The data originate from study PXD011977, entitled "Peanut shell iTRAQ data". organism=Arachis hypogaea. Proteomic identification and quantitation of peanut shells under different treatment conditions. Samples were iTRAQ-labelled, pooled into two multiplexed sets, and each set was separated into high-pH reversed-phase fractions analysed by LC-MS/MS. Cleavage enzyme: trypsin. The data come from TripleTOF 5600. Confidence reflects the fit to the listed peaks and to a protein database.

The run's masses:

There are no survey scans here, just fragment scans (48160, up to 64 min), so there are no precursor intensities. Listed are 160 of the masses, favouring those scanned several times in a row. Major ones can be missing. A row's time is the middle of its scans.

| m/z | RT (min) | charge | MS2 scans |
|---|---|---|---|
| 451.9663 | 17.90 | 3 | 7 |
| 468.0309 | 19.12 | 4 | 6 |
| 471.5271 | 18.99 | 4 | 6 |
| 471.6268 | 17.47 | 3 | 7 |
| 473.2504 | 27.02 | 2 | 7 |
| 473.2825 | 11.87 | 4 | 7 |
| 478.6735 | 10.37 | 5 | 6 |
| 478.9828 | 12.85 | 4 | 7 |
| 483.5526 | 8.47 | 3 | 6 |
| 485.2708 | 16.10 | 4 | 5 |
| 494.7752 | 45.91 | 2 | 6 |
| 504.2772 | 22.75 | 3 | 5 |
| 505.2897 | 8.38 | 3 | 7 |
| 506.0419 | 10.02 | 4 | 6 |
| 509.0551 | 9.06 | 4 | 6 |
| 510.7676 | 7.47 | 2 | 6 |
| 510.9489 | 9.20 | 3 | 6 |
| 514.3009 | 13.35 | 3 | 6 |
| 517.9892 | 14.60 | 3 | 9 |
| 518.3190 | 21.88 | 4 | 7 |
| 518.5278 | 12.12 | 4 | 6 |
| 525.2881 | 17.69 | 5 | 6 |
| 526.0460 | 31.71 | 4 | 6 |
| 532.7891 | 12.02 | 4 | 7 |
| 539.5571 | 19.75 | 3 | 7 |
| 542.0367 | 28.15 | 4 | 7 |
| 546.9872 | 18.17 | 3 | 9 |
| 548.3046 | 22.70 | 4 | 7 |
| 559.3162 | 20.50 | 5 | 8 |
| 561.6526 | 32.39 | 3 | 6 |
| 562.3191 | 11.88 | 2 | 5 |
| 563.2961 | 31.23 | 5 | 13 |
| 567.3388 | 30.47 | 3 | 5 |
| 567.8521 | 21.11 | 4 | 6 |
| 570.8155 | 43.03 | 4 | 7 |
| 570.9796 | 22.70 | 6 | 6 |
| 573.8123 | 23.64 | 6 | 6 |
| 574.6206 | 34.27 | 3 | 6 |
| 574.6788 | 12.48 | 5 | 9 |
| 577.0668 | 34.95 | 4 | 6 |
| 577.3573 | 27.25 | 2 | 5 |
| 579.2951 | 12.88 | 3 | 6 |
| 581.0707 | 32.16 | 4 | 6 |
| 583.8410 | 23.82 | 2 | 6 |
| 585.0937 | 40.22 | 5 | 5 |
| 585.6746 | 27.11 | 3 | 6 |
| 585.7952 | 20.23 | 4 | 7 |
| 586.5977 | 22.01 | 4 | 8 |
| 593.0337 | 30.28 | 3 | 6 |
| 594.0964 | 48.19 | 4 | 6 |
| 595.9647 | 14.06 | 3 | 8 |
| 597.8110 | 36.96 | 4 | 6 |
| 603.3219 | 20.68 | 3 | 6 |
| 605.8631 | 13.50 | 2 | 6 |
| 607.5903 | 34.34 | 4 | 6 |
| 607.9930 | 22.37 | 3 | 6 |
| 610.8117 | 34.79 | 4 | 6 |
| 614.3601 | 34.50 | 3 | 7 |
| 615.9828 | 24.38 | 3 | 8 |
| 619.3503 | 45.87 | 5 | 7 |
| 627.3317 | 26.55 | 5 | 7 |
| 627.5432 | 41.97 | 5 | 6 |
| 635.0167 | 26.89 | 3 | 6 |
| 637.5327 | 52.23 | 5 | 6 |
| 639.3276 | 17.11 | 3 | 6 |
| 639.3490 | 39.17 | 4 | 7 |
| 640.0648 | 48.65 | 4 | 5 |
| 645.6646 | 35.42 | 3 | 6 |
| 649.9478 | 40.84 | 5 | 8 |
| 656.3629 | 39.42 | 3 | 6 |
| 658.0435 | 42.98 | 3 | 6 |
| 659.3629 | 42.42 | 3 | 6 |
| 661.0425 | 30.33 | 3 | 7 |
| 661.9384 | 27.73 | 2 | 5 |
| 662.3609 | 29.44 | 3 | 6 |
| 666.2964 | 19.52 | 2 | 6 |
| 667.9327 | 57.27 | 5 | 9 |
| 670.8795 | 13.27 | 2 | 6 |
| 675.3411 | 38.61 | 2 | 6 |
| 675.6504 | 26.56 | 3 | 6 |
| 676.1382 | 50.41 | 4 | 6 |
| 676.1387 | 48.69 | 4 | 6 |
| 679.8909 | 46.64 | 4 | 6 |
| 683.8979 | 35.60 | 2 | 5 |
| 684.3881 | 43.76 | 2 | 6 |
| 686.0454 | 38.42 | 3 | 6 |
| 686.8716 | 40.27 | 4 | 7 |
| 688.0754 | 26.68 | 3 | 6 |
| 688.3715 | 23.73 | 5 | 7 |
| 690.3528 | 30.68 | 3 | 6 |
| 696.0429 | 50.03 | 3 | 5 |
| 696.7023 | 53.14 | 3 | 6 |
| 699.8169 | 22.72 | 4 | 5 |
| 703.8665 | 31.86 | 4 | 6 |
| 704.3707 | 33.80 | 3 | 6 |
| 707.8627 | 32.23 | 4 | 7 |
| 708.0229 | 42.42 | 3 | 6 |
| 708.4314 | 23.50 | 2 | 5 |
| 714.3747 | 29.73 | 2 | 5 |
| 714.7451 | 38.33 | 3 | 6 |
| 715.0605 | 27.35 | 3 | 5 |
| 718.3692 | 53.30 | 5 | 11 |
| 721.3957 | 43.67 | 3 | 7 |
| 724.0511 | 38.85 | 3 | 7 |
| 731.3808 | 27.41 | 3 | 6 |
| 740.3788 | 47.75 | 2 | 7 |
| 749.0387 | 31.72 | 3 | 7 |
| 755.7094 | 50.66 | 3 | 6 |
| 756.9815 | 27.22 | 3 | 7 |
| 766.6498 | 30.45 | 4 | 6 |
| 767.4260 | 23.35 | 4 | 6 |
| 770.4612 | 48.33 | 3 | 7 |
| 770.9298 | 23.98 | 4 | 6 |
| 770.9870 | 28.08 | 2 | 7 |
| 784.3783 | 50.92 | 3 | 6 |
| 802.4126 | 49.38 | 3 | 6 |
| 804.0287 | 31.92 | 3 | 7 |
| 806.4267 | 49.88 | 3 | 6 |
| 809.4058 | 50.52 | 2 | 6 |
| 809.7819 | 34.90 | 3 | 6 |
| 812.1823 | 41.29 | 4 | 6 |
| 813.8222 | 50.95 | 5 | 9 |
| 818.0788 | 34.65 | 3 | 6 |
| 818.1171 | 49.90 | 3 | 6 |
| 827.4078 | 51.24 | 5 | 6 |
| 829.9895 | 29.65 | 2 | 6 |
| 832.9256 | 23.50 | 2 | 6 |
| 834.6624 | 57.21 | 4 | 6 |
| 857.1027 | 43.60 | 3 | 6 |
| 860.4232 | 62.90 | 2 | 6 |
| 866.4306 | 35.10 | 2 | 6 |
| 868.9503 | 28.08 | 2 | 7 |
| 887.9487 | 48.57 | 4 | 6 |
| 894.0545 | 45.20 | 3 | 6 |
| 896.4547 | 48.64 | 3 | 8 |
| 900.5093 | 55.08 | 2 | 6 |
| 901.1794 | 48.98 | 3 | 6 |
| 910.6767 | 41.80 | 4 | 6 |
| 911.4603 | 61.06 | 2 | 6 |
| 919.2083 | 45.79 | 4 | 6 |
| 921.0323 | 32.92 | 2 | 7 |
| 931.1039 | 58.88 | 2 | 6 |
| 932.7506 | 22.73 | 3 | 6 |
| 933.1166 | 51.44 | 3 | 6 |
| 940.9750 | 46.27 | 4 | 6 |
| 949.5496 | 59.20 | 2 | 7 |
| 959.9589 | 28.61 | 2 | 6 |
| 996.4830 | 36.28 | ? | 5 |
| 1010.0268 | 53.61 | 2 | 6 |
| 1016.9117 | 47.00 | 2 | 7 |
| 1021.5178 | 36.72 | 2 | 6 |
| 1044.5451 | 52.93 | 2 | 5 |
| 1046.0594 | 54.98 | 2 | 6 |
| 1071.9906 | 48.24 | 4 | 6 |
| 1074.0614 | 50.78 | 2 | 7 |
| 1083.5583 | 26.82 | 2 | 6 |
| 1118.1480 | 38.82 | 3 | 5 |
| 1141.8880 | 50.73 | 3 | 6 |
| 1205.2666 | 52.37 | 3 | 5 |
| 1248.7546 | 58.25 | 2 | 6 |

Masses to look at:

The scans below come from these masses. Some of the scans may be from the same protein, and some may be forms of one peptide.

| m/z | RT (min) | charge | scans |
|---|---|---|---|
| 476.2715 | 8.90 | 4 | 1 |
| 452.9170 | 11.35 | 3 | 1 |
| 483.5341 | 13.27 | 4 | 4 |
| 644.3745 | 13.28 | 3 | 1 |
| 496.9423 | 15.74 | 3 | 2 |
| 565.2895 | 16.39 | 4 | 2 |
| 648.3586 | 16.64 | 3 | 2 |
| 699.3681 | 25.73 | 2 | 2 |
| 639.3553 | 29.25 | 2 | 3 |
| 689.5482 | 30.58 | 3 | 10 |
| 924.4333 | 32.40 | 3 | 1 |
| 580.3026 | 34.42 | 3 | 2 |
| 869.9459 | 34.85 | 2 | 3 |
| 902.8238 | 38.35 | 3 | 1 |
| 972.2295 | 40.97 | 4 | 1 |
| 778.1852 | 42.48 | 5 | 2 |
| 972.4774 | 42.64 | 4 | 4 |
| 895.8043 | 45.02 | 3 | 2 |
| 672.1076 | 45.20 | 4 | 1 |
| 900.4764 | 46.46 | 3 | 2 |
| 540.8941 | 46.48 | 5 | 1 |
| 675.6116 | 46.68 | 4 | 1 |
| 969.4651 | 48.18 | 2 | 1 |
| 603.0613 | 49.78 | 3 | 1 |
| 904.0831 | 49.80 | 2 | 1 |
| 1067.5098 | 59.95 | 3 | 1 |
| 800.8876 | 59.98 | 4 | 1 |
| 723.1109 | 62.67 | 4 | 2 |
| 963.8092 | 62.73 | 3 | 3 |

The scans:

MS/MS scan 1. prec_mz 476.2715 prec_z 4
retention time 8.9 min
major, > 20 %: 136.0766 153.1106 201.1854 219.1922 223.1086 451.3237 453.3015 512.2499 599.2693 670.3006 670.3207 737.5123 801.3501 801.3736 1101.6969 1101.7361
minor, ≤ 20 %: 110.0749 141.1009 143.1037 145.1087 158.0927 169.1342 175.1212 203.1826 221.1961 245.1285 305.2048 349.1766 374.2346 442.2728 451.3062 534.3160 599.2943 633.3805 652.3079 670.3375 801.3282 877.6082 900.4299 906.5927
Interpreted peaks: y1 175.1212, y3 349.1766, y4 512.2499, y5 599.2693, y6 670.3207, y7 801.3501, y8 900.4299, b1 737.5123, b3^2 453.3015, b5 1101.7361, y1-NH3 158.0927, y2-NH3 245.1285, y6-H2O 652.3079, a3 877.6082, Imm-Y 136.0766
Likeliest peptide: [iTRAQ8plex]-K[iTRAQ8plex]PAPVMASYSSR, confident
Source protein: Subtilisin-like protease (Ahy_B04g073476, A0A444ZQH8)

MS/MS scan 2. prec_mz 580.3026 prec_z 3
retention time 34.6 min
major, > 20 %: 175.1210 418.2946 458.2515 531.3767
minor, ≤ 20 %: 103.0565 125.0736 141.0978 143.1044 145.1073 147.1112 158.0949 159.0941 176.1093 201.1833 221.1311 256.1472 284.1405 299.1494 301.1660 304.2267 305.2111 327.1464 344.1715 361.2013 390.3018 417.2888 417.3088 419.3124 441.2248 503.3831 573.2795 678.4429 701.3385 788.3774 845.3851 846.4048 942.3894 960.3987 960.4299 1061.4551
Interpreted peaks: y1 175.1210, y2 361.2013, y3 458.2515, y4 573.2795, y5 701.3385, y6 788.3774, y7 845.3851, y8 960.4299, y9 1061.4551, b1 418.2946, b2 531.3767, b3 678.4429, y1-NH3 158.0949, y2-NH3 344.1715, y3-NH3 441.2248, y8-H2O 942.3894, a1 390.3018, a2 503.3831, internal PW-CO 256.1472, internal PW 284.1405, Imm-W 159.0941, intact tag 305.2111
Likeliest peptide: [iTRAQ8plex]-IIFTN[Deamidated]GSQDPWR, probable
Source protein: Serine protease (Ahy_B09g099666, A0A444XVD8)

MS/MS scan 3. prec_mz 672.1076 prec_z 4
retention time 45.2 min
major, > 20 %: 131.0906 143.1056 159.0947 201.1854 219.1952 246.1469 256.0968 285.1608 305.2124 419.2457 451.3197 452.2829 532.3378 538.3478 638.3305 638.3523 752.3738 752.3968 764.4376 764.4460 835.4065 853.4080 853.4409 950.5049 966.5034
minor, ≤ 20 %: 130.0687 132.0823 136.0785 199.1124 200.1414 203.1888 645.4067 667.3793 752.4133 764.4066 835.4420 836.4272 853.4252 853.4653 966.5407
Interpreted peaks: y1 451.3197, y2 538.3478, y4 764.4460, b1 452.2829, b3 638.3523, b4 752.3968, b5 853.4409, b6 966.5034, Imm-W 159.0947, intact tag 305.2124
Likeliest peptide: [iTRAQ8plex]-FGENTIIGNIDTGVWPESK[iTRAQ8plex], probable
Source protein: Subtilisin-like protease (Ahy_B04g073476, A0A444ZQH8)

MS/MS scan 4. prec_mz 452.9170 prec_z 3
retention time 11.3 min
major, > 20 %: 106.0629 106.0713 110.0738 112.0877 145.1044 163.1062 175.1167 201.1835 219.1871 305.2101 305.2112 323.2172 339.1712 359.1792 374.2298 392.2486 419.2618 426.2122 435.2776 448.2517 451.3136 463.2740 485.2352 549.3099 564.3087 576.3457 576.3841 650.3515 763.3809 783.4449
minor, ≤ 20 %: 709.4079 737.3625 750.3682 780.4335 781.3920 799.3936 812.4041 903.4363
Interpreted peaks: y1 175.1167, y4 448.2517, y5 549.3099, y6 650.3515, y7 781.3920, b1 392.2486, b2 463.2740, y7-H2O 763.3809, Imm-R-NH3 112.0877
Likeliest peptide: [iTRAQ8plex]-SAIMTTATTR, confident
Source protein: Subtilisin-like protease (Ahy_B04g073476, A0A444ZQH8)

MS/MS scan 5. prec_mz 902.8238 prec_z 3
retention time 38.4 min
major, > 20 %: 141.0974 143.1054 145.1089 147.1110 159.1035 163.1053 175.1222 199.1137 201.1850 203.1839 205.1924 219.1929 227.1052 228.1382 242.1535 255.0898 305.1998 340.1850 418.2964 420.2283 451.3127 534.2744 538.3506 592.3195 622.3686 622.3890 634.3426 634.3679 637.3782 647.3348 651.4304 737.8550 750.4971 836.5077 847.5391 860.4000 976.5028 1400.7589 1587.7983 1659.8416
Interpreted peaks: y1 451.3127, y4 622.3890, y6 836.5077, b3 592.3195, b11^2 737.8550, b12 1587.7983
Likeliest peptide: [iTRAQ8plex]-EASHVEGFSPELALVTIGGGK[iTRAQ8plex], probable
Source protein: proline--tRNA ligase (Ahy_B07g086985, A0A444YAZ4)

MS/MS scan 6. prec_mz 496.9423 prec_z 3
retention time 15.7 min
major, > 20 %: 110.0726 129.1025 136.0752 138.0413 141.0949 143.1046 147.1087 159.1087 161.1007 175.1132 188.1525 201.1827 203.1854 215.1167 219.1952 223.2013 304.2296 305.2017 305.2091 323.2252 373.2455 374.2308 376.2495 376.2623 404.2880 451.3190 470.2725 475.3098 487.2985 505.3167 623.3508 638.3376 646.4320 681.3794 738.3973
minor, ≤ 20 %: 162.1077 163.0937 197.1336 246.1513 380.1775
Interpreted peaks: y2 246.1513, y4 487.2985, y6 681.3794, y7 738.3973, b1 376.2495, b3 638.3376, y4-NH3 470.2725, Imm-H 110.0726, intact tag 305.2091
Likeliest peptide: [iTRAQ8plex]-AFDLGGHQIAR, confident
Source protein: small monomeric GTPase (Ahy_A01g001060, A0A445AWM0)

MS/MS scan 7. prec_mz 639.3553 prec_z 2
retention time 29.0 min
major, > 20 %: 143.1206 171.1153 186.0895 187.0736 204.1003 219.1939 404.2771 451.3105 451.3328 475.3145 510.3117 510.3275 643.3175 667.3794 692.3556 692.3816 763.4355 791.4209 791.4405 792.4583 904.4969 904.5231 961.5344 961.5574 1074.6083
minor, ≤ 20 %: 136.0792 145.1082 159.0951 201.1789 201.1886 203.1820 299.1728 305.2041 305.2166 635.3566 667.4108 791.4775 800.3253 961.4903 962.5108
Interpreted peaks: y2 204.1003, b1 404.2771, b2 475.3145, b3 635.3566, b4 692.3816, b5 791.4405, b6 904.5231, b7 961.5344, b8 1074.6083, y2-H2O 186.0895, y2-NH3 187.0736, y3-H2O 299.1728
Likeliest peptide: [iTRAQ8plex]-VAC[Carbamidomethyl]GVIGLQG, confident
Source protein: Superoxide dismutase [Cu-Zn] (Ahy_A06g027455, A0A445CNQ2)

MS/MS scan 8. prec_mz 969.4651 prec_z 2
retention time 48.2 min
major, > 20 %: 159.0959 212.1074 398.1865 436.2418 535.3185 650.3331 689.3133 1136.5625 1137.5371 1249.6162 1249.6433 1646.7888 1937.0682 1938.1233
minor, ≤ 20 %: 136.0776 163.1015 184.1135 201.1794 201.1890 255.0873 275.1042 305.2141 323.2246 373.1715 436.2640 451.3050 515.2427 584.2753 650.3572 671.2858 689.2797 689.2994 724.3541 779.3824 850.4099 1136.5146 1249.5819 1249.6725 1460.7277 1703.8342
Interpreted peaks: y5 689.2994, b2 535.3185, b3 650.3572, b4 779.3824, b5 850.4099, b8 1136.5625, b9 1249.6433, b11 1460.7277, b12 1646.7888, y5-H2O 671.2858, internal EATA 373.1715
Likeliest peptide: [iTRAQ8plex]-MVN[Deamidated]EATANIPNWWS, confident
Source protein: Hydroxyproline O-arabinosyltransferase-like domain-containing protein (Ahy_B06g085628, A0A444YV49)

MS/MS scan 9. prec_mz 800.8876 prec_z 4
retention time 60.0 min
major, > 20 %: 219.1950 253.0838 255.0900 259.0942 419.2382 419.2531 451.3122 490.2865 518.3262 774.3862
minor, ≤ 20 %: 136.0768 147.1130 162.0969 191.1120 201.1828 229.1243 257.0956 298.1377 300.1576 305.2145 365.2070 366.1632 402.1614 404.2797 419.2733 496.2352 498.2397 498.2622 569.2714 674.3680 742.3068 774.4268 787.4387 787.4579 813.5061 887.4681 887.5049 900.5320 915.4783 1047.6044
Interpreted peaks: y1 451.3122, b1 404.2797, b2 518.3262, intact tag 305.2145
Likeliest peptide: [iTRAQ8plex]-VNPWNIDAVADAMDSALEMADSEK[iTRAQ8plex], possible
Source protein: alpha,alpha-trehalose-phosphate synthase (UDP-forming) (Ahy_B03g062446, A0A444ZUN3), if the peptide is right

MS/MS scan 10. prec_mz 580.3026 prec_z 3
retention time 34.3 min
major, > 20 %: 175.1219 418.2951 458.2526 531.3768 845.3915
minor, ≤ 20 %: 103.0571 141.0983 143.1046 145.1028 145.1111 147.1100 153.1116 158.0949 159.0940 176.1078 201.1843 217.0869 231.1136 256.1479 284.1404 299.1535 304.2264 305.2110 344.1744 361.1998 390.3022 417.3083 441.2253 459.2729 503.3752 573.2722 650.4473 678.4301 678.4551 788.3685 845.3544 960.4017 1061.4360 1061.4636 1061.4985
Same precursor as scan 2 and at about the same time. Recurring here: that scan's b3, y1, y2, y3, y4, y6, y7 and y9.
Interpreted peaks: y1 175.1219, y2 361.1998, y3 458.2526, y4 573.2722, y6 788.3685, y7 845.3915, y8 960.4017, y9 1061.4636, b1 418.2951, b2 531.3768, b3 678.4551, y1-NH3 158.0949, y2-NH3 344.1744, y3-NH3 441.2253, a1 390.3022, a3 650.4473, internal PW 284.1404, Imm-W 159.0940, intact tag 305.2110
Likeliest peptide: [iTRAQ8plex]-IIFTN[Deamidated]GSQDPWR, confident
Source protein: Serine protease (Ahy_B09g099666, A0A444XVD8)

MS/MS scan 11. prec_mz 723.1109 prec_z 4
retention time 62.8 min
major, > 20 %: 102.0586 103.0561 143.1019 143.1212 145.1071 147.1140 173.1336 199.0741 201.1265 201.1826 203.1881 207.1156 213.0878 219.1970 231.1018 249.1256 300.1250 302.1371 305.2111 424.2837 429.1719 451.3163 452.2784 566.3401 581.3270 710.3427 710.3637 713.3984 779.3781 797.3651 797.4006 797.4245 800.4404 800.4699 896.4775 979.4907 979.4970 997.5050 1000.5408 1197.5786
Interpreted peaks: y1 451.3163, y2 566.3401, y4 800.4404, b1 452.2784, b2 581.3270, b3 710.3637, b4 797.4006, b5 896.4775, b6 997.5050, b8 1197.5786, b4-H2O 779.3781, b6-H2O 979.4970, a1 424.2837, intact tag 305.2111
Likeliest peptide: [iTRAQ8plex]-FEESVTEAVESFTESISFDK[iTRAQ8plex], confident
Source protein: argininosuccinate lyase (Ahy_A08g038550, A0A445BTQ3)

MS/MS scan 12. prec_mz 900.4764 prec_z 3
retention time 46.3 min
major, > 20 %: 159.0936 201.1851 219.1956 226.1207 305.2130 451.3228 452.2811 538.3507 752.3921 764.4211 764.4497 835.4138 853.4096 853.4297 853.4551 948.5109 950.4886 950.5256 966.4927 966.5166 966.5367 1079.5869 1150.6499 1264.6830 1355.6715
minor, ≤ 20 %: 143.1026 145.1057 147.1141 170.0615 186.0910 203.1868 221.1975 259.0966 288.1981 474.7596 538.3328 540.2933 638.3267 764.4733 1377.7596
Interpreted peaks: y1 451.3228, y2 538.3507, y4 764.4497, y5 950.5256, b1 452.2811, b4 752.3921, b5 853.4297, b6 966.5166, b7 1079.5869, b8 1150.6499, b9 1264.6830, b10 1377.7596, b5-H2O 835.4138, b6-H2O 948.5109, Imm-W 159.0936, intact tag 305.2130
Likeliest peptide: [iTRAQ8plex]-FGENTIIANIDTGVWPESK[iTRAQ8plex], confident
Source protein: a variant or close relative of Subtilisin-like protease (Ahy_B04g073476, A0A444ZQH8)

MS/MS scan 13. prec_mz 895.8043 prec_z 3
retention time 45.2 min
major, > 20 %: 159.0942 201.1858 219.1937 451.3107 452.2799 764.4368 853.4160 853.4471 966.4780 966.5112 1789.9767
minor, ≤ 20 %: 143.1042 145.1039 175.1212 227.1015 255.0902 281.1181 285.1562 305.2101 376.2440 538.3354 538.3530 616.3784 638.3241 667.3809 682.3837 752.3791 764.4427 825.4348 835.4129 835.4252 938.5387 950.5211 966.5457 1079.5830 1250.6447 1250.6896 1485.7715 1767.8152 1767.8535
The same neutral mass as scan 3, at another charge and at about the same time. Recurring here: that scan's b1, b4, b5, b6, y1, y2 and y4.
Interpreted peaks: y1 451.3107, y2 538.3530, y3 667.3809, y4 764.4427, y5 950.5211, b1 452.2799, b4 752.3791, b5 853.4471, b6 966.5112, b7 1079.5830, b9 1250.6896, b5-H2O 835.4252, a5 825.4348, internal IGN 285.1562, Imm-W 159.0942, intact tag 305.2101
Likeliest peptide: [iTRAQ8plex]-FGENTIIGNIDTGVWPESK[iTRAQ8plex], confident
Source protein: Subtilisin-like protease (Ahy_B04g073476, A0A444ZQH8)

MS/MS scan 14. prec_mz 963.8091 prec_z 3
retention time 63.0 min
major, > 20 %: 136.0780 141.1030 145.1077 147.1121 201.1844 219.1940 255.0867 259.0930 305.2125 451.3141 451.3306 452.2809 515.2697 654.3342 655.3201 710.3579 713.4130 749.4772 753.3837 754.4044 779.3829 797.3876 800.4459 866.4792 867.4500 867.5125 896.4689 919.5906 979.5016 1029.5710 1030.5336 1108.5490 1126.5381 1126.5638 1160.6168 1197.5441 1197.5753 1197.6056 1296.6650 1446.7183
Same neutral mass as scan 11, at another charge and at about the same time. The peaks in common include scan 11's b1, b3, b4, b5, y1 and y4.
Interpreted peaks: y1 451.3141, y3 713.4130, y4 800.4459, b1 452.2809, b3 710.3579, b4 797.3876, b5 896.4689, b7 1126.5638, b8 1197.6056, b9 1296.6650, y10-H2O 1446.7183, b4-H2O 779.3829, b6-H2O 979.5016, b7-H2O 1108.5490, intact tag 305.2125
Likeliest peptide: [iTRAQ8plex]-FEESVTEAVESFTESISFDK[iTRAQ8plex], confident
Source protein: argininosuccinate lyase (Ahy_A08g038550, A0A445BTQ3)

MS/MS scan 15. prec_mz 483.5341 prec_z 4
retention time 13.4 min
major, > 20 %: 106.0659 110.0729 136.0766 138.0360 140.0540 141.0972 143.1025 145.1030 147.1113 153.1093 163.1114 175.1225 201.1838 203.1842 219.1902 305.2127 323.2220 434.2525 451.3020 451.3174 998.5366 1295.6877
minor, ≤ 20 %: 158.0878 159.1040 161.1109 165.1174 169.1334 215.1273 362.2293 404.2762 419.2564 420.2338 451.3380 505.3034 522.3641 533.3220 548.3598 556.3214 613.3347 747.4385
Interpreted peaks: y1 451.3174, y2 522.3641, b1 419.2564, b4 747.4385, b6 998.5366, b7^2 556.3214, b8^2 613.3347, Imm-H 110.0729, intact tag 305.2127
Likeliest peptide: [iTRAQ8plex]-NLSQHNLNALAK[iTRAQ8plex], confident
Source protein: transketolase (Ahy_A02g006335, A0A445EA33)

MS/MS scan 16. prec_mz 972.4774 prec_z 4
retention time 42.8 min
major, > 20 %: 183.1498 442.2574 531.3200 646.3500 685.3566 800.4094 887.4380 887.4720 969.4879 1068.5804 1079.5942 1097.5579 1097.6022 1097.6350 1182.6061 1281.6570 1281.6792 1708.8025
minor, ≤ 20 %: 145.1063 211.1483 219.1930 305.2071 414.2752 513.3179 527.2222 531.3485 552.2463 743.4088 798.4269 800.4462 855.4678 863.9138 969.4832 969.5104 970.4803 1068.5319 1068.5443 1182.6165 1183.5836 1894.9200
Interpreted peaks: y5 531.3200, y6 646.3500, y7 743.4088, y9 887.4720, y11 1097.6022, b2 513.3179, b4 685.3566, b5 798.4269, b6 855.4678, b7 969.5104, b8 1068.5804, b9 1182.6165, b10 1281.6792, b15^2 863.9138, y11-H2O 1079.5942, b15-H2O 1708.8025, b17-H2O 1894.9200, a1 414.2752
Likeliest peptide: [iTRAQ8plex]-HAGDLGNVNVGDDGTVSFSISDSQIPLSGPN[Deamidated]SIVGR, probable
Source protein: Superoxide dismutase [Cu-Zn] (Ahy_A06g027455, A0A445CNQ2)

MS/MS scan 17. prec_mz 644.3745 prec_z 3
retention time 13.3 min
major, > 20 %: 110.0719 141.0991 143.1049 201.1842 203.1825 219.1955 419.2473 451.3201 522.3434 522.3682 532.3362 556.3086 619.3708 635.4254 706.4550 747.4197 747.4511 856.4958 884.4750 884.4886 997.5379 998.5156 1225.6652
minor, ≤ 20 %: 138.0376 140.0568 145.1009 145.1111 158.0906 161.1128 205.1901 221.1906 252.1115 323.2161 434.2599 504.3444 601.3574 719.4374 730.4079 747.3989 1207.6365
Same neutral mass as scan 15, in a different charge state and at about the same time. The peaks in common include that scan's b1, b6, b7^2 and y1.
Interpreted peaks: y1 451.3201, y2 522.3434, y3 635.4254, b1 419.2473, b2 532.3362, b3 619.3708, b4 747.4197, b5 884.4886, b6 998.5156, b7^2 556.3086, b8 1225.6652, b3-H2O 601.3574, b4-NH3 730.4079, b8-H2O 1207.6365, a2 504.3444, Imm-H 110.0719
Likeliest peptide: [iTRAQ8plex]-NLSQHNLNALAK[iTRAQ8plex], confident
Source protein: transketolase (Ahy_A02g006335, A0A445EA33)

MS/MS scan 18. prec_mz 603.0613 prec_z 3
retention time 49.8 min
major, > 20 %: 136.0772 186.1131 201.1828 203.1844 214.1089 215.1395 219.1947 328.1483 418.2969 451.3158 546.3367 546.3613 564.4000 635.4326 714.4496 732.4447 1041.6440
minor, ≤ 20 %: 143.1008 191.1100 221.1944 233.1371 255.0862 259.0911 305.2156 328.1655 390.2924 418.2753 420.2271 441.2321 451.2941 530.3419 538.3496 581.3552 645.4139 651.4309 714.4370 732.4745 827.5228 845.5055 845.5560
Interpreted peaks: y1 451.3158, y2 564.4000, y3 635.4326, b1 418.2969, b2 546.3613, b3 645.4139, b4 732.4447, b5 845.5560, b4-H2O 714.4496, b5-H2O 827.5228, b7-H2O 1041.6440, internal IT 215.1395
Likeliest peptide: [iTRAQ8plex]-LQVSLITLALK[iTRAQ8plex], confident
Source protein: argininosuccinate lyase (Ahy_A08g038550, A0A445BTQ3)

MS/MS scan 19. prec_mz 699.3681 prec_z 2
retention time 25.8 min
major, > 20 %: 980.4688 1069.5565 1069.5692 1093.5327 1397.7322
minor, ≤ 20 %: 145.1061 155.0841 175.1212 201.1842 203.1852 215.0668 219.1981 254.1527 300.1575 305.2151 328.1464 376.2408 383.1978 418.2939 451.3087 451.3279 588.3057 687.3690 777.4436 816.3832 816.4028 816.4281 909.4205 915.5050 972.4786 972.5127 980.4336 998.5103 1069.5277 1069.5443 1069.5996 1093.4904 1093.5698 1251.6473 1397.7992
Interpreted peaks: y1 175.1212, y7 909.4205, y8 980.4688, b1 418.2939, intact tag 305.2151
Likeliest peptide: [iTRAQ8plex]-IASGEFQWR, probable
Source protein: argininosuccinate lyase (Ahy_A08g038550, A0A445BTQ3)

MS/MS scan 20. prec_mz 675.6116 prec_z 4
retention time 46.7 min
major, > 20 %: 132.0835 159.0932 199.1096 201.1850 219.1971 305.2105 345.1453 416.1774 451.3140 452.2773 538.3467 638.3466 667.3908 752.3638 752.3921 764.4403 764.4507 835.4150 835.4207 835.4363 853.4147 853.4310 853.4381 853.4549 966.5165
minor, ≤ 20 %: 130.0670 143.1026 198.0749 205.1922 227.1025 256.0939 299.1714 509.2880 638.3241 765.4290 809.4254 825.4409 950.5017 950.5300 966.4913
Same neutral mass as scan 12, at another charge and at about the same time. The peaks in common include that scan's b1, b4, b5, b6, y1, y2, y4 and y5.
Interpreted peaks: y1 451.3140, y2 538.3467, y3 667.3908, y4 764.4507, y5 950.5300, b1 452.2773, b3 638.3466, b4 752.3921, b5 853.4381, b6 966.5165, b5-H2O 835.4207, a5 825.4409, internal PE-CO 199.1096, internal PE 227.1025, internal IAN 299.1714, Imm-W 159.0932, intact tag 305.2105
Likeliest peptide: [iTRAQ8plex]-FGENTIIANIDTGVWPESK[iTRAQ8plex], confident
Source protein: a variant or close relative of Subtilisin-like protease (Ahy_B04g073476, A0A444ZQH8)

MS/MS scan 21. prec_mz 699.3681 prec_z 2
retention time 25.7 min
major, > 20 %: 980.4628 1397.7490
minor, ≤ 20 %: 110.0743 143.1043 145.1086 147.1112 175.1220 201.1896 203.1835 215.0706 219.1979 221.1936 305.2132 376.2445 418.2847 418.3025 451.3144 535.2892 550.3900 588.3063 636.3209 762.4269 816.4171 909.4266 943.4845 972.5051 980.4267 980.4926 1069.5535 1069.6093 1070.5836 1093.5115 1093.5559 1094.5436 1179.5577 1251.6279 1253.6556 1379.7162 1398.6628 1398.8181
The same precursor as scan 19 and at about the same time. Shared peaks include that scan's b1, y1, y7 and y8.
Interpreted peaks: y1 175.1220, y4 636.3209, y7 909.4266, y8 980.4628, b1 418.3025, b5 762.4269, precursor 1397.7490, intact tag 305.2132
Likeliest peptide: [iTRAQ8plex]-IASGEFQWR, confident
Source protein: argininosuccinate lyase (Ahy_A08g038550, A0A445BTQ3)

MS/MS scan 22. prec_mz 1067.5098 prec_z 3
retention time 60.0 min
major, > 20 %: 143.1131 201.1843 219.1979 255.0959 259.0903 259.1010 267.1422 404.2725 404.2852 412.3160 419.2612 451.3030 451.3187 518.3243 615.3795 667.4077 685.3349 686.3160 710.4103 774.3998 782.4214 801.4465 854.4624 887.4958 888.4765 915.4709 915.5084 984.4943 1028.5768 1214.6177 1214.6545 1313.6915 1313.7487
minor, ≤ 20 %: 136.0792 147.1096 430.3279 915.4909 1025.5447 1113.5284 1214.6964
Interpreted peaks: y1 451.3187, y4 782.4214, y6 984.4943, y7 1113.5284, b1 404.2852, b2 518.3243, b3 615.3795, b4 801.4465, b5 915.4909, b6 1028.5768, b8 1214.6545, b9 1313.6915
Likeliest peptide: [iTRAQ8plex]-VNPWNIDAVADAMDSALEMADSEK[iTRAQ8plex], confident
Source protein: alpha,alpha-trehalose-phosphate synthase (UDP-forming) (Ahy_B03g062446, A0A444ZUN3)

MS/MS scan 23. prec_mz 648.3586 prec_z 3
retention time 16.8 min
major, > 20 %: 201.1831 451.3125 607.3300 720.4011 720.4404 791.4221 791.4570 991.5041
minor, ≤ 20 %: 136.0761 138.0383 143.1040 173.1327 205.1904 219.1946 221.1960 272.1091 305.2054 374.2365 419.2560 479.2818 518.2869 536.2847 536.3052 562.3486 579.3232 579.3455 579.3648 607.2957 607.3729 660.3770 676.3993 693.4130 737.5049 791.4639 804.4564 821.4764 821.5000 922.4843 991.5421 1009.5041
Interpreted peaks: y1 451.3125, y2 579.3648, y3 693.4130, y4 821.4764, b2 479.2818, b3 536.3052, b4 607.3300, b5 720.4011, b6 791.4570, b7 922.4843, b8 1009.5041, y2-NH3 562.3486, y3-NH3 676.3993, y4-NH3 804.4564, y9-NH3^2 660.3770, b3-H2O 518.2869, b8-H2O 991.5041
Likeliest peptide: [iTRAQ8plex]-SSGALAMSLQNQK[iTRAQ8plex], confident
Source protein: Subtilisin-like protease (Ahy_B04g073476, A0A444ZQH8)

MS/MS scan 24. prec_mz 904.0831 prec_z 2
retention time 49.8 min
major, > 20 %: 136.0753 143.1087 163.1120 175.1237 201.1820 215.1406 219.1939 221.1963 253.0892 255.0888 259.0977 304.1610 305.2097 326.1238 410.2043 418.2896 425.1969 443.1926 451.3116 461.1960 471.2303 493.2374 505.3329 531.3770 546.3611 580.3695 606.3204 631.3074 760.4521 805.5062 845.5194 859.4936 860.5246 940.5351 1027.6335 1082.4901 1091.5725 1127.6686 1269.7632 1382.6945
Same neutral mass as scan 18, at another charge and at about the same time. The peaks in common include that scan's b1, b2 and y1.
Interpreted peaks: y1 451.3116, b1 418.2896, b2 546.3611
Likeliest peptide: [iTRAQ8plex]-LQVSLITLALK[iTRAQ8plex], probable
Source protein: argininosuccinate lyase (Ahy_A08g038550, A0A445BTQ3)

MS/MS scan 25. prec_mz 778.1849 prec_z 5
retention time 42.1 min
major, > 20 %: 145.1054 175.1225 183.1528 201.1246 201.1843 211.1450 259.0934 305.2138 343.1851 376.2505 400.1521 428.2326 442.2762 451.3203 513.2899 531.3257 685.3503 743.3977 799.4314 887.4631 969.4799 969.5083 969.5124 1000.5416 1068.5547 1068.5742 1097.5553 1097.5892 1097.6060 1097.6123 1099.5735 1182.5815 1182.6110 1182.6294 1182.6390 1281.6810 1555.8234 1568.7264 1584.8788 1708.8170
The same neutral mass as scan 16, at another charge. Shared peaks include that scan's b7, b8, b9, b10, y5, y7, y9 and y11.
Interpreted peaks: y5 531.3257, y7 743.3977, y9 887.4631, y10 1000.5416, y11 1097.5892, b1 442.2762, b4 685.3503, b4^2 343.1851, b6^2 428.2326, b7 969.5083, b8 1068.5742, b9 1182.6110, b10 1281.6810, b15-H2O 1708.8170, internal TV 201.1246, internal IP 211.1450, intact tag 305.2138
Likeliest peptide: [iTRAQ8plex]-HAGDLGNVNVGDDGTVSFSISDSQIPLSGPN[Deamidated]SIVGR, probable
Source protein: Superoxide dismutase [Cu-Zn] (Ahy_A06g027455, A0A445CNQ2)

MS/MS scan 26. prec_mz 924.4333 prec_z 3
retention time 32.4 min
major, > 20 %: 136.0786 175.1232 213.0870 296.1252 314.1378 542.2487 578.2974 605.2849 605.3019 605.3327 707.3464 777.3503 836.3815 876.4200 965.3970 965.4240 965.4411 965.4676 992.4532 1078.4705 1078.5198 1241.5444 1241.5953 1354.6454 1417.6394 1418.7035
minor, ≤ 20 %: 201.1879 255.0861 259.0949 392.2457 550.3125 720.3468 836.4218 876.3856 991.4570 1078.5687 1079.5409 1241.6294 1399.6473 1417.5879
Interpreted peaks: y5 605.3019, y7 777.3503, y8 876.4200, y9 991.4570, y13 1417.6394, b1 392.2457, b3 578.2974, b4 707.3464, b5 836.3815, b6 965.4411, b7 1078.5198, b8 1241.5953, b9 1354.6454, y13-H2O 1399.6473, a3 550.3125, internal PD 213.0870, internal EE 259.0949, internal PDT-H2O 296.1252, internal PDT 314.1378, internal PDTID 542.2487, Imm-Y 136.0786
Likeliest peptide: [iTRAQ8plex]-SGEEEELYLPDTIDVGN[Deamidated]SSQQR, probable
Source protein: Ras-related protein Rab7 (Ahy_A07g035576, A0A445CE48)

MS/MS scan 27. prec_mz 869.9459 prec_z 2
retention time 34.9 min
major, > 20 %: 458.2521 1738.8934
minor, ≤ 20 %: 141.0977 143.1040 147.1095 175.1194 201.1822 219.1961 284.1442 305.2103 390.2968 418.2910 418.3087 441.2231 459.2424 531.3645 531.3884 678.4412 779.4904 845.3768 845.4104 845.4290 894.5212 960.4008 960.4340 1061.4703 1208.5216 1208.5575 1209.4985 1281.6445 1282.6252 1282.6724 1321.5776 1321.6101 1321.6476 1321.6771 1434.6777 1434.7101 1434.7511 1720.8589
The same neutral mass as scan 2, at another charge and at about the same time. Shared peaks include scan 2's b1, b2, b3, y1, y3, y7 and y9.
Interpreted peaks: y1 175.1194, y3 458.2521, y7 845.3768, y8 960.4008, y9 1061.4703, y10 1208.5216, y11 1321.6101, b1 418.2910, b2 531.3884, b3 678.4412, b4 779.4904, b5 894.5212, b9 1281.6445, y3-NH3 441.2231, a1 390.2968, precursor 1738.8934, intact tag 305.2103
Likeliest peptide: [iTRAQ8plex]-IIFTN[Deamidated]GSQDPWR, confident
Source protein: Serine protease (Ahy_B09g099666, A0A444XVD8)

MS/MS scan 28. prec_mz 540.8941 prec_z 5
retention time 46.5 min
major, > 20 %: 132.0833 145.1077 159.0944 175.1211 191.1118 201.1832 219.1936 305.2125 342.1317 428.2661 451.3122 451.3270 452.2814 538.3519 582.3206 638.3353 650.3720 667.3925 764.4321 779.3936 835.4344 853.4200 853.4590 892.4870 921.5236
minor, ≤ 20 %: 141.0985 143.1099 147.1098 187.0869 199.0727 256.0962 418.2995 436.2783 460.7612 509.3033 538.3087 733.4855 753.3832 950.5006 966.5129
Interpreted peaks: y1 451.3122, y2 538.3519, y3 667.3925, y4 764.4321, y5 950.5006, b1 452.2814, b2 509.3033, b3 638.3353, b5 853.4200, b6 966.5129, y3-NH3 650.3720, b5-H2O 835.4344, Imm-W 159.0944, intact tag 305.2125
Likeliest peptide: [iTRAQ8plex]-FGENTIIANIDTGVWPESK[iTRAQ8plex] with an M+1 precursor, probable; else [iTRAQ8plex]-FGENTIIAN[Deamidated]IDTGVWPESK[iTRAQ8plex], unlikely
Deamidation and a 13C precursor both add about 1 Da.
Source protein: a variant or close relative of Subtilisin-like protease (Ahy_B04g073476, A0A444ZQH8)

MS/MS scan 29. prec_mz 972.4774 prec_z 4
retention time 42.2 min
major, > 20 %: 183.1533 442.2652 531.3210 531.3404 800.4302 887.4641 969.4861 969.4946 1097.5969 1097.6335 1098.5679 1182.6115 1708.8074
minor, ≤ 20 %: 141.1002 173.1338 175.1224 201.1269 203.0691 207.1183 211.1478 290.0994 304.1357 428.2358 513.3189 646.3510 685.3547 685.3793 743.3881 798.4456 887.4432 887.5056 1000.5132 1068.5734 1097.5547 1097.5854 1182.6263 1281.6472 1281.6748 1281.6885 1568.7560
The same precursor as scan 16. Shared peaks include that scan's b7, b8, b9, b10, y5, y6, y9 and y11.
Interpreted peaks: y1 175.1224, y5 531.3210, y6 646.3510, y8 800.4302, y9 887.4641, y11 1097.5969, b1 442.2652, b2 513.3189, b4 685.3547, b5 798.4456, b6^2 428.2358, b7 969.4946, b8 1068.5734, b9 1182.6115, b10 1281.6885, b13 1568.7560, b15-H2O 1708.8074, internal SDS 290.0994
Likeliest peptide: [iTRAQ8plex]-HAGDLGNVNVGDDGTVSFSISDSQIPLSGPN[Deamidated]SIVGR, probable
Source protein: Superoxide dismutase [Cu-Zn] (Ahy_A06g027455, A0A445CNQ2)

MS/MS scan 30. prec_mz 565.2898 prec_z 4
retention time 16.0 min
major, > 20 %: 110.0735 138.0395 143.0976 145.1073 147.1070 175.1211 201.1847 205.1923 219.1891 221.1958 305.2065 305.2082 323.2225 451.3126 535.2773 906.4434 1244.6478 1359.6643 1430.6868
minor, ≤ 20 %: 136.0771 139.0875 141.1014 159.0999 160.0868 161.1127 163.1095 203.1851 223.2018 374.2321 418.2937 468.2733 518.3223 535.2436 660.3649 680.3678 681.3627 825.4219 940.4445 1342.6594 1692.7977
Interpreted peaks: y1 451.3126, y3 681.3627, b5 906.4434, b8 1244.6478, b9 1359.6643, b10 1430.6868, b12 1692.7977, intact tag 305.2082
Likeliest peptide: [iTRAQ8plex]-DNTN[Deamidated]RPIQDAFDDK[iTRAQ8plex], unlikely; else [iTRAQ8plex]-DN[Deamidated]TNRPIQDAFDDK[iTRAQ8plex], unlikely
Localization is not certain.
Source protein: Subtilisin-like protease (Ahy_B04g073476, A0A444ZQH8), if the peptide is right

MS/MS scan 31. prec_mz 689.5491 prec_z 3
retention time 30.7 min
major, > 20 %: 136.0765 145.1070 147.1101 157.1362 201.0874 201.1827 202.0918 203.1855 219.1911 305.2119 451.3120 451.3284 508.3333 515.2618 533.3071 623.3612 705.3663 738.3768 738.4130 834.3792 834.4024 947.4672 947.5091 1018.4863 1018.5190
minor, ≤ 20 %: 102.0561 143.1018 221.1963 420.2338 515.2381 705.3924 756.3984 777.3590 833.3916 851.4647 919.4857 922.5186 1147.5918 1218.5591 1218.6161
Interpreted peaks: no ion series assigned
Likeliest peptide: unidentified

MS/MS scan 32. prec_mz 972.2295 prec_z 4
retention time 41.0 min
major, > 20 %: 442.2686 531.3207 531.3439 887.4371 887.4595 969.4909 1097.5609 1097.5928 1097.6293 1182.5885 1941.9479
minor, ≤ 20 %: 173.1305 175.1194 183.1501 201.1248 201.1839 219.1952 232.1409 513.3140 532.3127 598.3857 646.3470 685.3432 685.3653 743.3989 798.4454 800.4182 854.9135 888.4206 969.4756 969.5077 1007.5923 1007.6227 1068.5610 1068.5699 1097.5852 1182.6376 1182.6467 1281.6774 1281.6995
Relative to scan 16, the neutral mass is about 0.99 Da lighter. Shared peaks include that scan's b2, b4, b5, b7, b8, b9, b10 and y5.
Interpreted peaks: y1 175.1194, y2 232.1409, y5 531.3207, b1 442.2686, b2 513.3140, b4 685.3653, b5 798.4454, b7 969.5077, b8 1068.5699, b9 1182.6376, b10 1281.6774, b15-H2O^2 854.9135
Likeliest peptide: [iTRAQ8plex]-HAGDLGNVNVGDDGTVSFSISDSQIPLSGPNSIVGR, probable
Source protein: Superoxide dismutase [Cu-Zn] (Ahy_A06g027455, A0A445CNQ2)

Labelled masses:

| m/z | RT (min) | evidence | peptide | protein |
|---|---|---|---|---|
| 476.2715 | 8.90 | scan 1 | [iTRAQ8plex]-K[iTRAQ8plex]PAPVMASYSSR | Subtilisin-like protease (A0A444ZQH8) |
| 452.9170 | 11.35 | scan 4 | [iTRAQ8plex]-SAIMTTATTR | Subtilisin-like protease (A0A444ZQH8) |
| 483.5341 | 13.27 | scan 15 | [iTRAQ8plex]-NLSQHNLNALAK[iTRAQ8plex] | transketolase (A0A445EA33) |
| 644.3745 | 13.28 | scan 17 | [iTRAQ8plex]-NLSQHNLNALAK[iTRAQ8plex] | transketolase (A0A445EA33) |
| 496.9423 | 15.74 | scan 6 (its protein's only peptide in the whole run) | [iTRAQ8plex]-AFDLGGHQIAR | small monomeric GTPase (A0A445AWM0) (rests on one peptide) |
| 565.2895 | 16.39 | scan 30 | [iTRAQ8plex]-DNTN[Deamidated]RPIQDAFDDK[iTRAQ8plex] (only a guess) | Subtilisin-like protease (A0A444ZQH8), if the peptide is right |
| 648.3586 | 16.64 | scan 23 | [iTRAQ8plex]-SSGALAMSLQNQK[iTRAQ8plex] | Subtilisin-like protease (A0A444ZQH8) |
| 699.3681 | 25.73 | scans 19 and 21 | [iTRAQ8plex]-IASGEFQWR | argininosuccinate lyase (A0A445BTQ3) |
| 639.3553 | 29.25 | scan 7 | [iTRAQ8plex]-VAC[Carbamidomethyl]GVIGLQG | Superoxide dismutase [Cu-Zn] (A0A445CNQ2) |
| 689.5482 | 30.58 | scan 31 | unknown | - |
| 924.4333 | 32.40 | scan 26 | [iTRAQ8plex]-SGEEEELYLPDTIDVGN[Deamidated]SSQQR | Ras-related protein Rab7 (A0A445CE48) |
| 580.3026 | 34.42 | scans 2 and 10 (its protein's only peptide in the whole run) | [iTRAQ8plex]-IIFTN[Deamidated]GSQDPWR | Serine protease (A0A444XVD8) (rests on one peptide) |
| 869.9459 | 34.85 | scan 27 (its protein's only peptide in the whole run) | [iTRAQ8plex]-IIFTN[Deamidated]GSQDPWR | Serine protease (A0A444XVD8) (rests on one peptide) |
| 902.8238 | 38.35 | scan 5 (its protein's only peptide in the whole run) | [iTRAQ8plex]-EASHVEGFSPELALVTIGGGK[iTRAQ8plex] | proline--tRNA ligase (A0A444YAZ4) (rests on one peptide) |
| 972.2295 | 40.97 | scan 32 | [iTRAQ8plex]-HAGDLGNVNVGDDGTVSFSISDSQIPLSGPNSIVGR | Superoxide dismutase [Cu-Zn] (A0A445CNQ2) |
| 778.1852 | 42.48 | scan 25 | [iTRAQ8plex]-HAGDLGNVNVGDDGTVSFSISDSQIPLSGPN[Deamidated]SIVGR | Superoxide dismutase [Cu-Zn] (A0A445CNQ2) |
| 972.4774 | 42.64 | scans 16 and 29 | [iTRAQ8plex]-HAGDLGNVNVGDDGTVSFSISDSQIPLSGPN[Deamidated]SIVGR | Superoxide dismutase [Cu-Zn] (A0A445CNQ2) |
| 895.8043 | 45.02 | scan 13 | [iTRAQ8plex]-FGENTIIGNIDTGVWPESK[iTRAQ8plex] | Subtilisin-like protease (A0A444ZQH8) |
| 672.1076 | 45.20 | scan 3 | [iTRAQ8plex]-FGENTIIGNIDTGVWPESK[iTRAQ8plex] | Subtilisin-like protease (A0A444ZQH8) |
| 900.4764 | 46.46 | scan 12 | [iTRAQ8plex]-FGENTIIANIDTGVWPESK[iTRAQ8plex] | a variant or close relative of Subtilisin-like protease (A0A444ZQH8) |
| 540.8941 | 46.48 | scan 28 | [iTRAQ8plex]-FGENTIIANIDTGVWPESK[iTRAQ8plex] with an M+1 precursor | a variant or close relative of Subtilisin-like protease (A0A444ZQH8) |
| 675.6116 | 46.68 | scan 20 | [iTRAQ8plex]-FGENTIIANIDTGVWPESK[iTRAQ8plex] | a variant or close relative of Subtilisin-like protease (A0A444ZQH8) |
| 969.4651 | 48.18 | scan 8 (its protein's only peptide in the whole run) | [iTRAQ8plex]-MVN[Deamidated]EATANIPNWWS | Hydroxyproline O-arabinosyltransferase-like domain-containing protein (A0A444YV49) (rests on one peptide) |
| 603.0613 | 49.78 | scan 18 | [iTRAQ8plex]-LQVSLITLALK[iTRAQ8plex] | argininosuccinate lyase (A0A445BTQ3) |
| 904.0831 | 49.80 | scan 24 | [iTRAQ8plex]-LQVSLITLALK[iTRAQ8plex] | argininosuccinate lyase (A0A445BTQ3) |
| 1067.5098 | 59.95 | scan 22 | [iTRAQ8plex]-VNPWNIDAVADAMDSALEMADSEK[iTRAQ8plex] | alpha,alpha-trehalose-phosphate synthase (UDP-forming) (A0A444ZUN3) |
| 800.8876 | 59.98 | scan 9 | [iTRAQ8plex]-VNPWNIDAVADAMDSALEMADSEK[iTRAQ8plex] (uncertain) | alpha,alpha-trehalose-phosphate synthase (UDP-forming) (A0A444ZUN3), if the peptide is right |
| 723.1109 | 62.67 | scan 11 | [iTRAQ8plex]-FEESVTEAVESFTESISFDK[iTRAQ8plex] | argininosuccinate lyase (A0A445BTQ3) |
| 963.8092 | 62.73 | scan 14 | [iTRAQ8plex]-FEESVTEAVESFTESISFDK[iTRAQ8plex] | argininosuccinate lyase (A0A445BTQ3) |

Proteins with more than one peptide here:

- Scans 1, 3, 4, 12, 13, 20, 23 and 28: 5 peptides of Subtilisin-like protease (Ahy_B04g073476, A0A444ZQH8) or of its close relatives. Scan 30 may belong here too.
- Scans 7, 16, 25, 29 and 32: 2 peptides of Superoxide dismutase [Cu-Zn] (Ahy_A06g027455, A0A445CNQ2). These scans cover residues 79-114 and 143-152 of its 152 residues.
- Scans 11, 14, 18, 19, 21 and 24: 3 peptides of argininosuccinate lyase (Ahy_A08g038550, A0A445BTQ3). These scans cover residues 62-81, 123-131 and 188-198 of its 512 residues.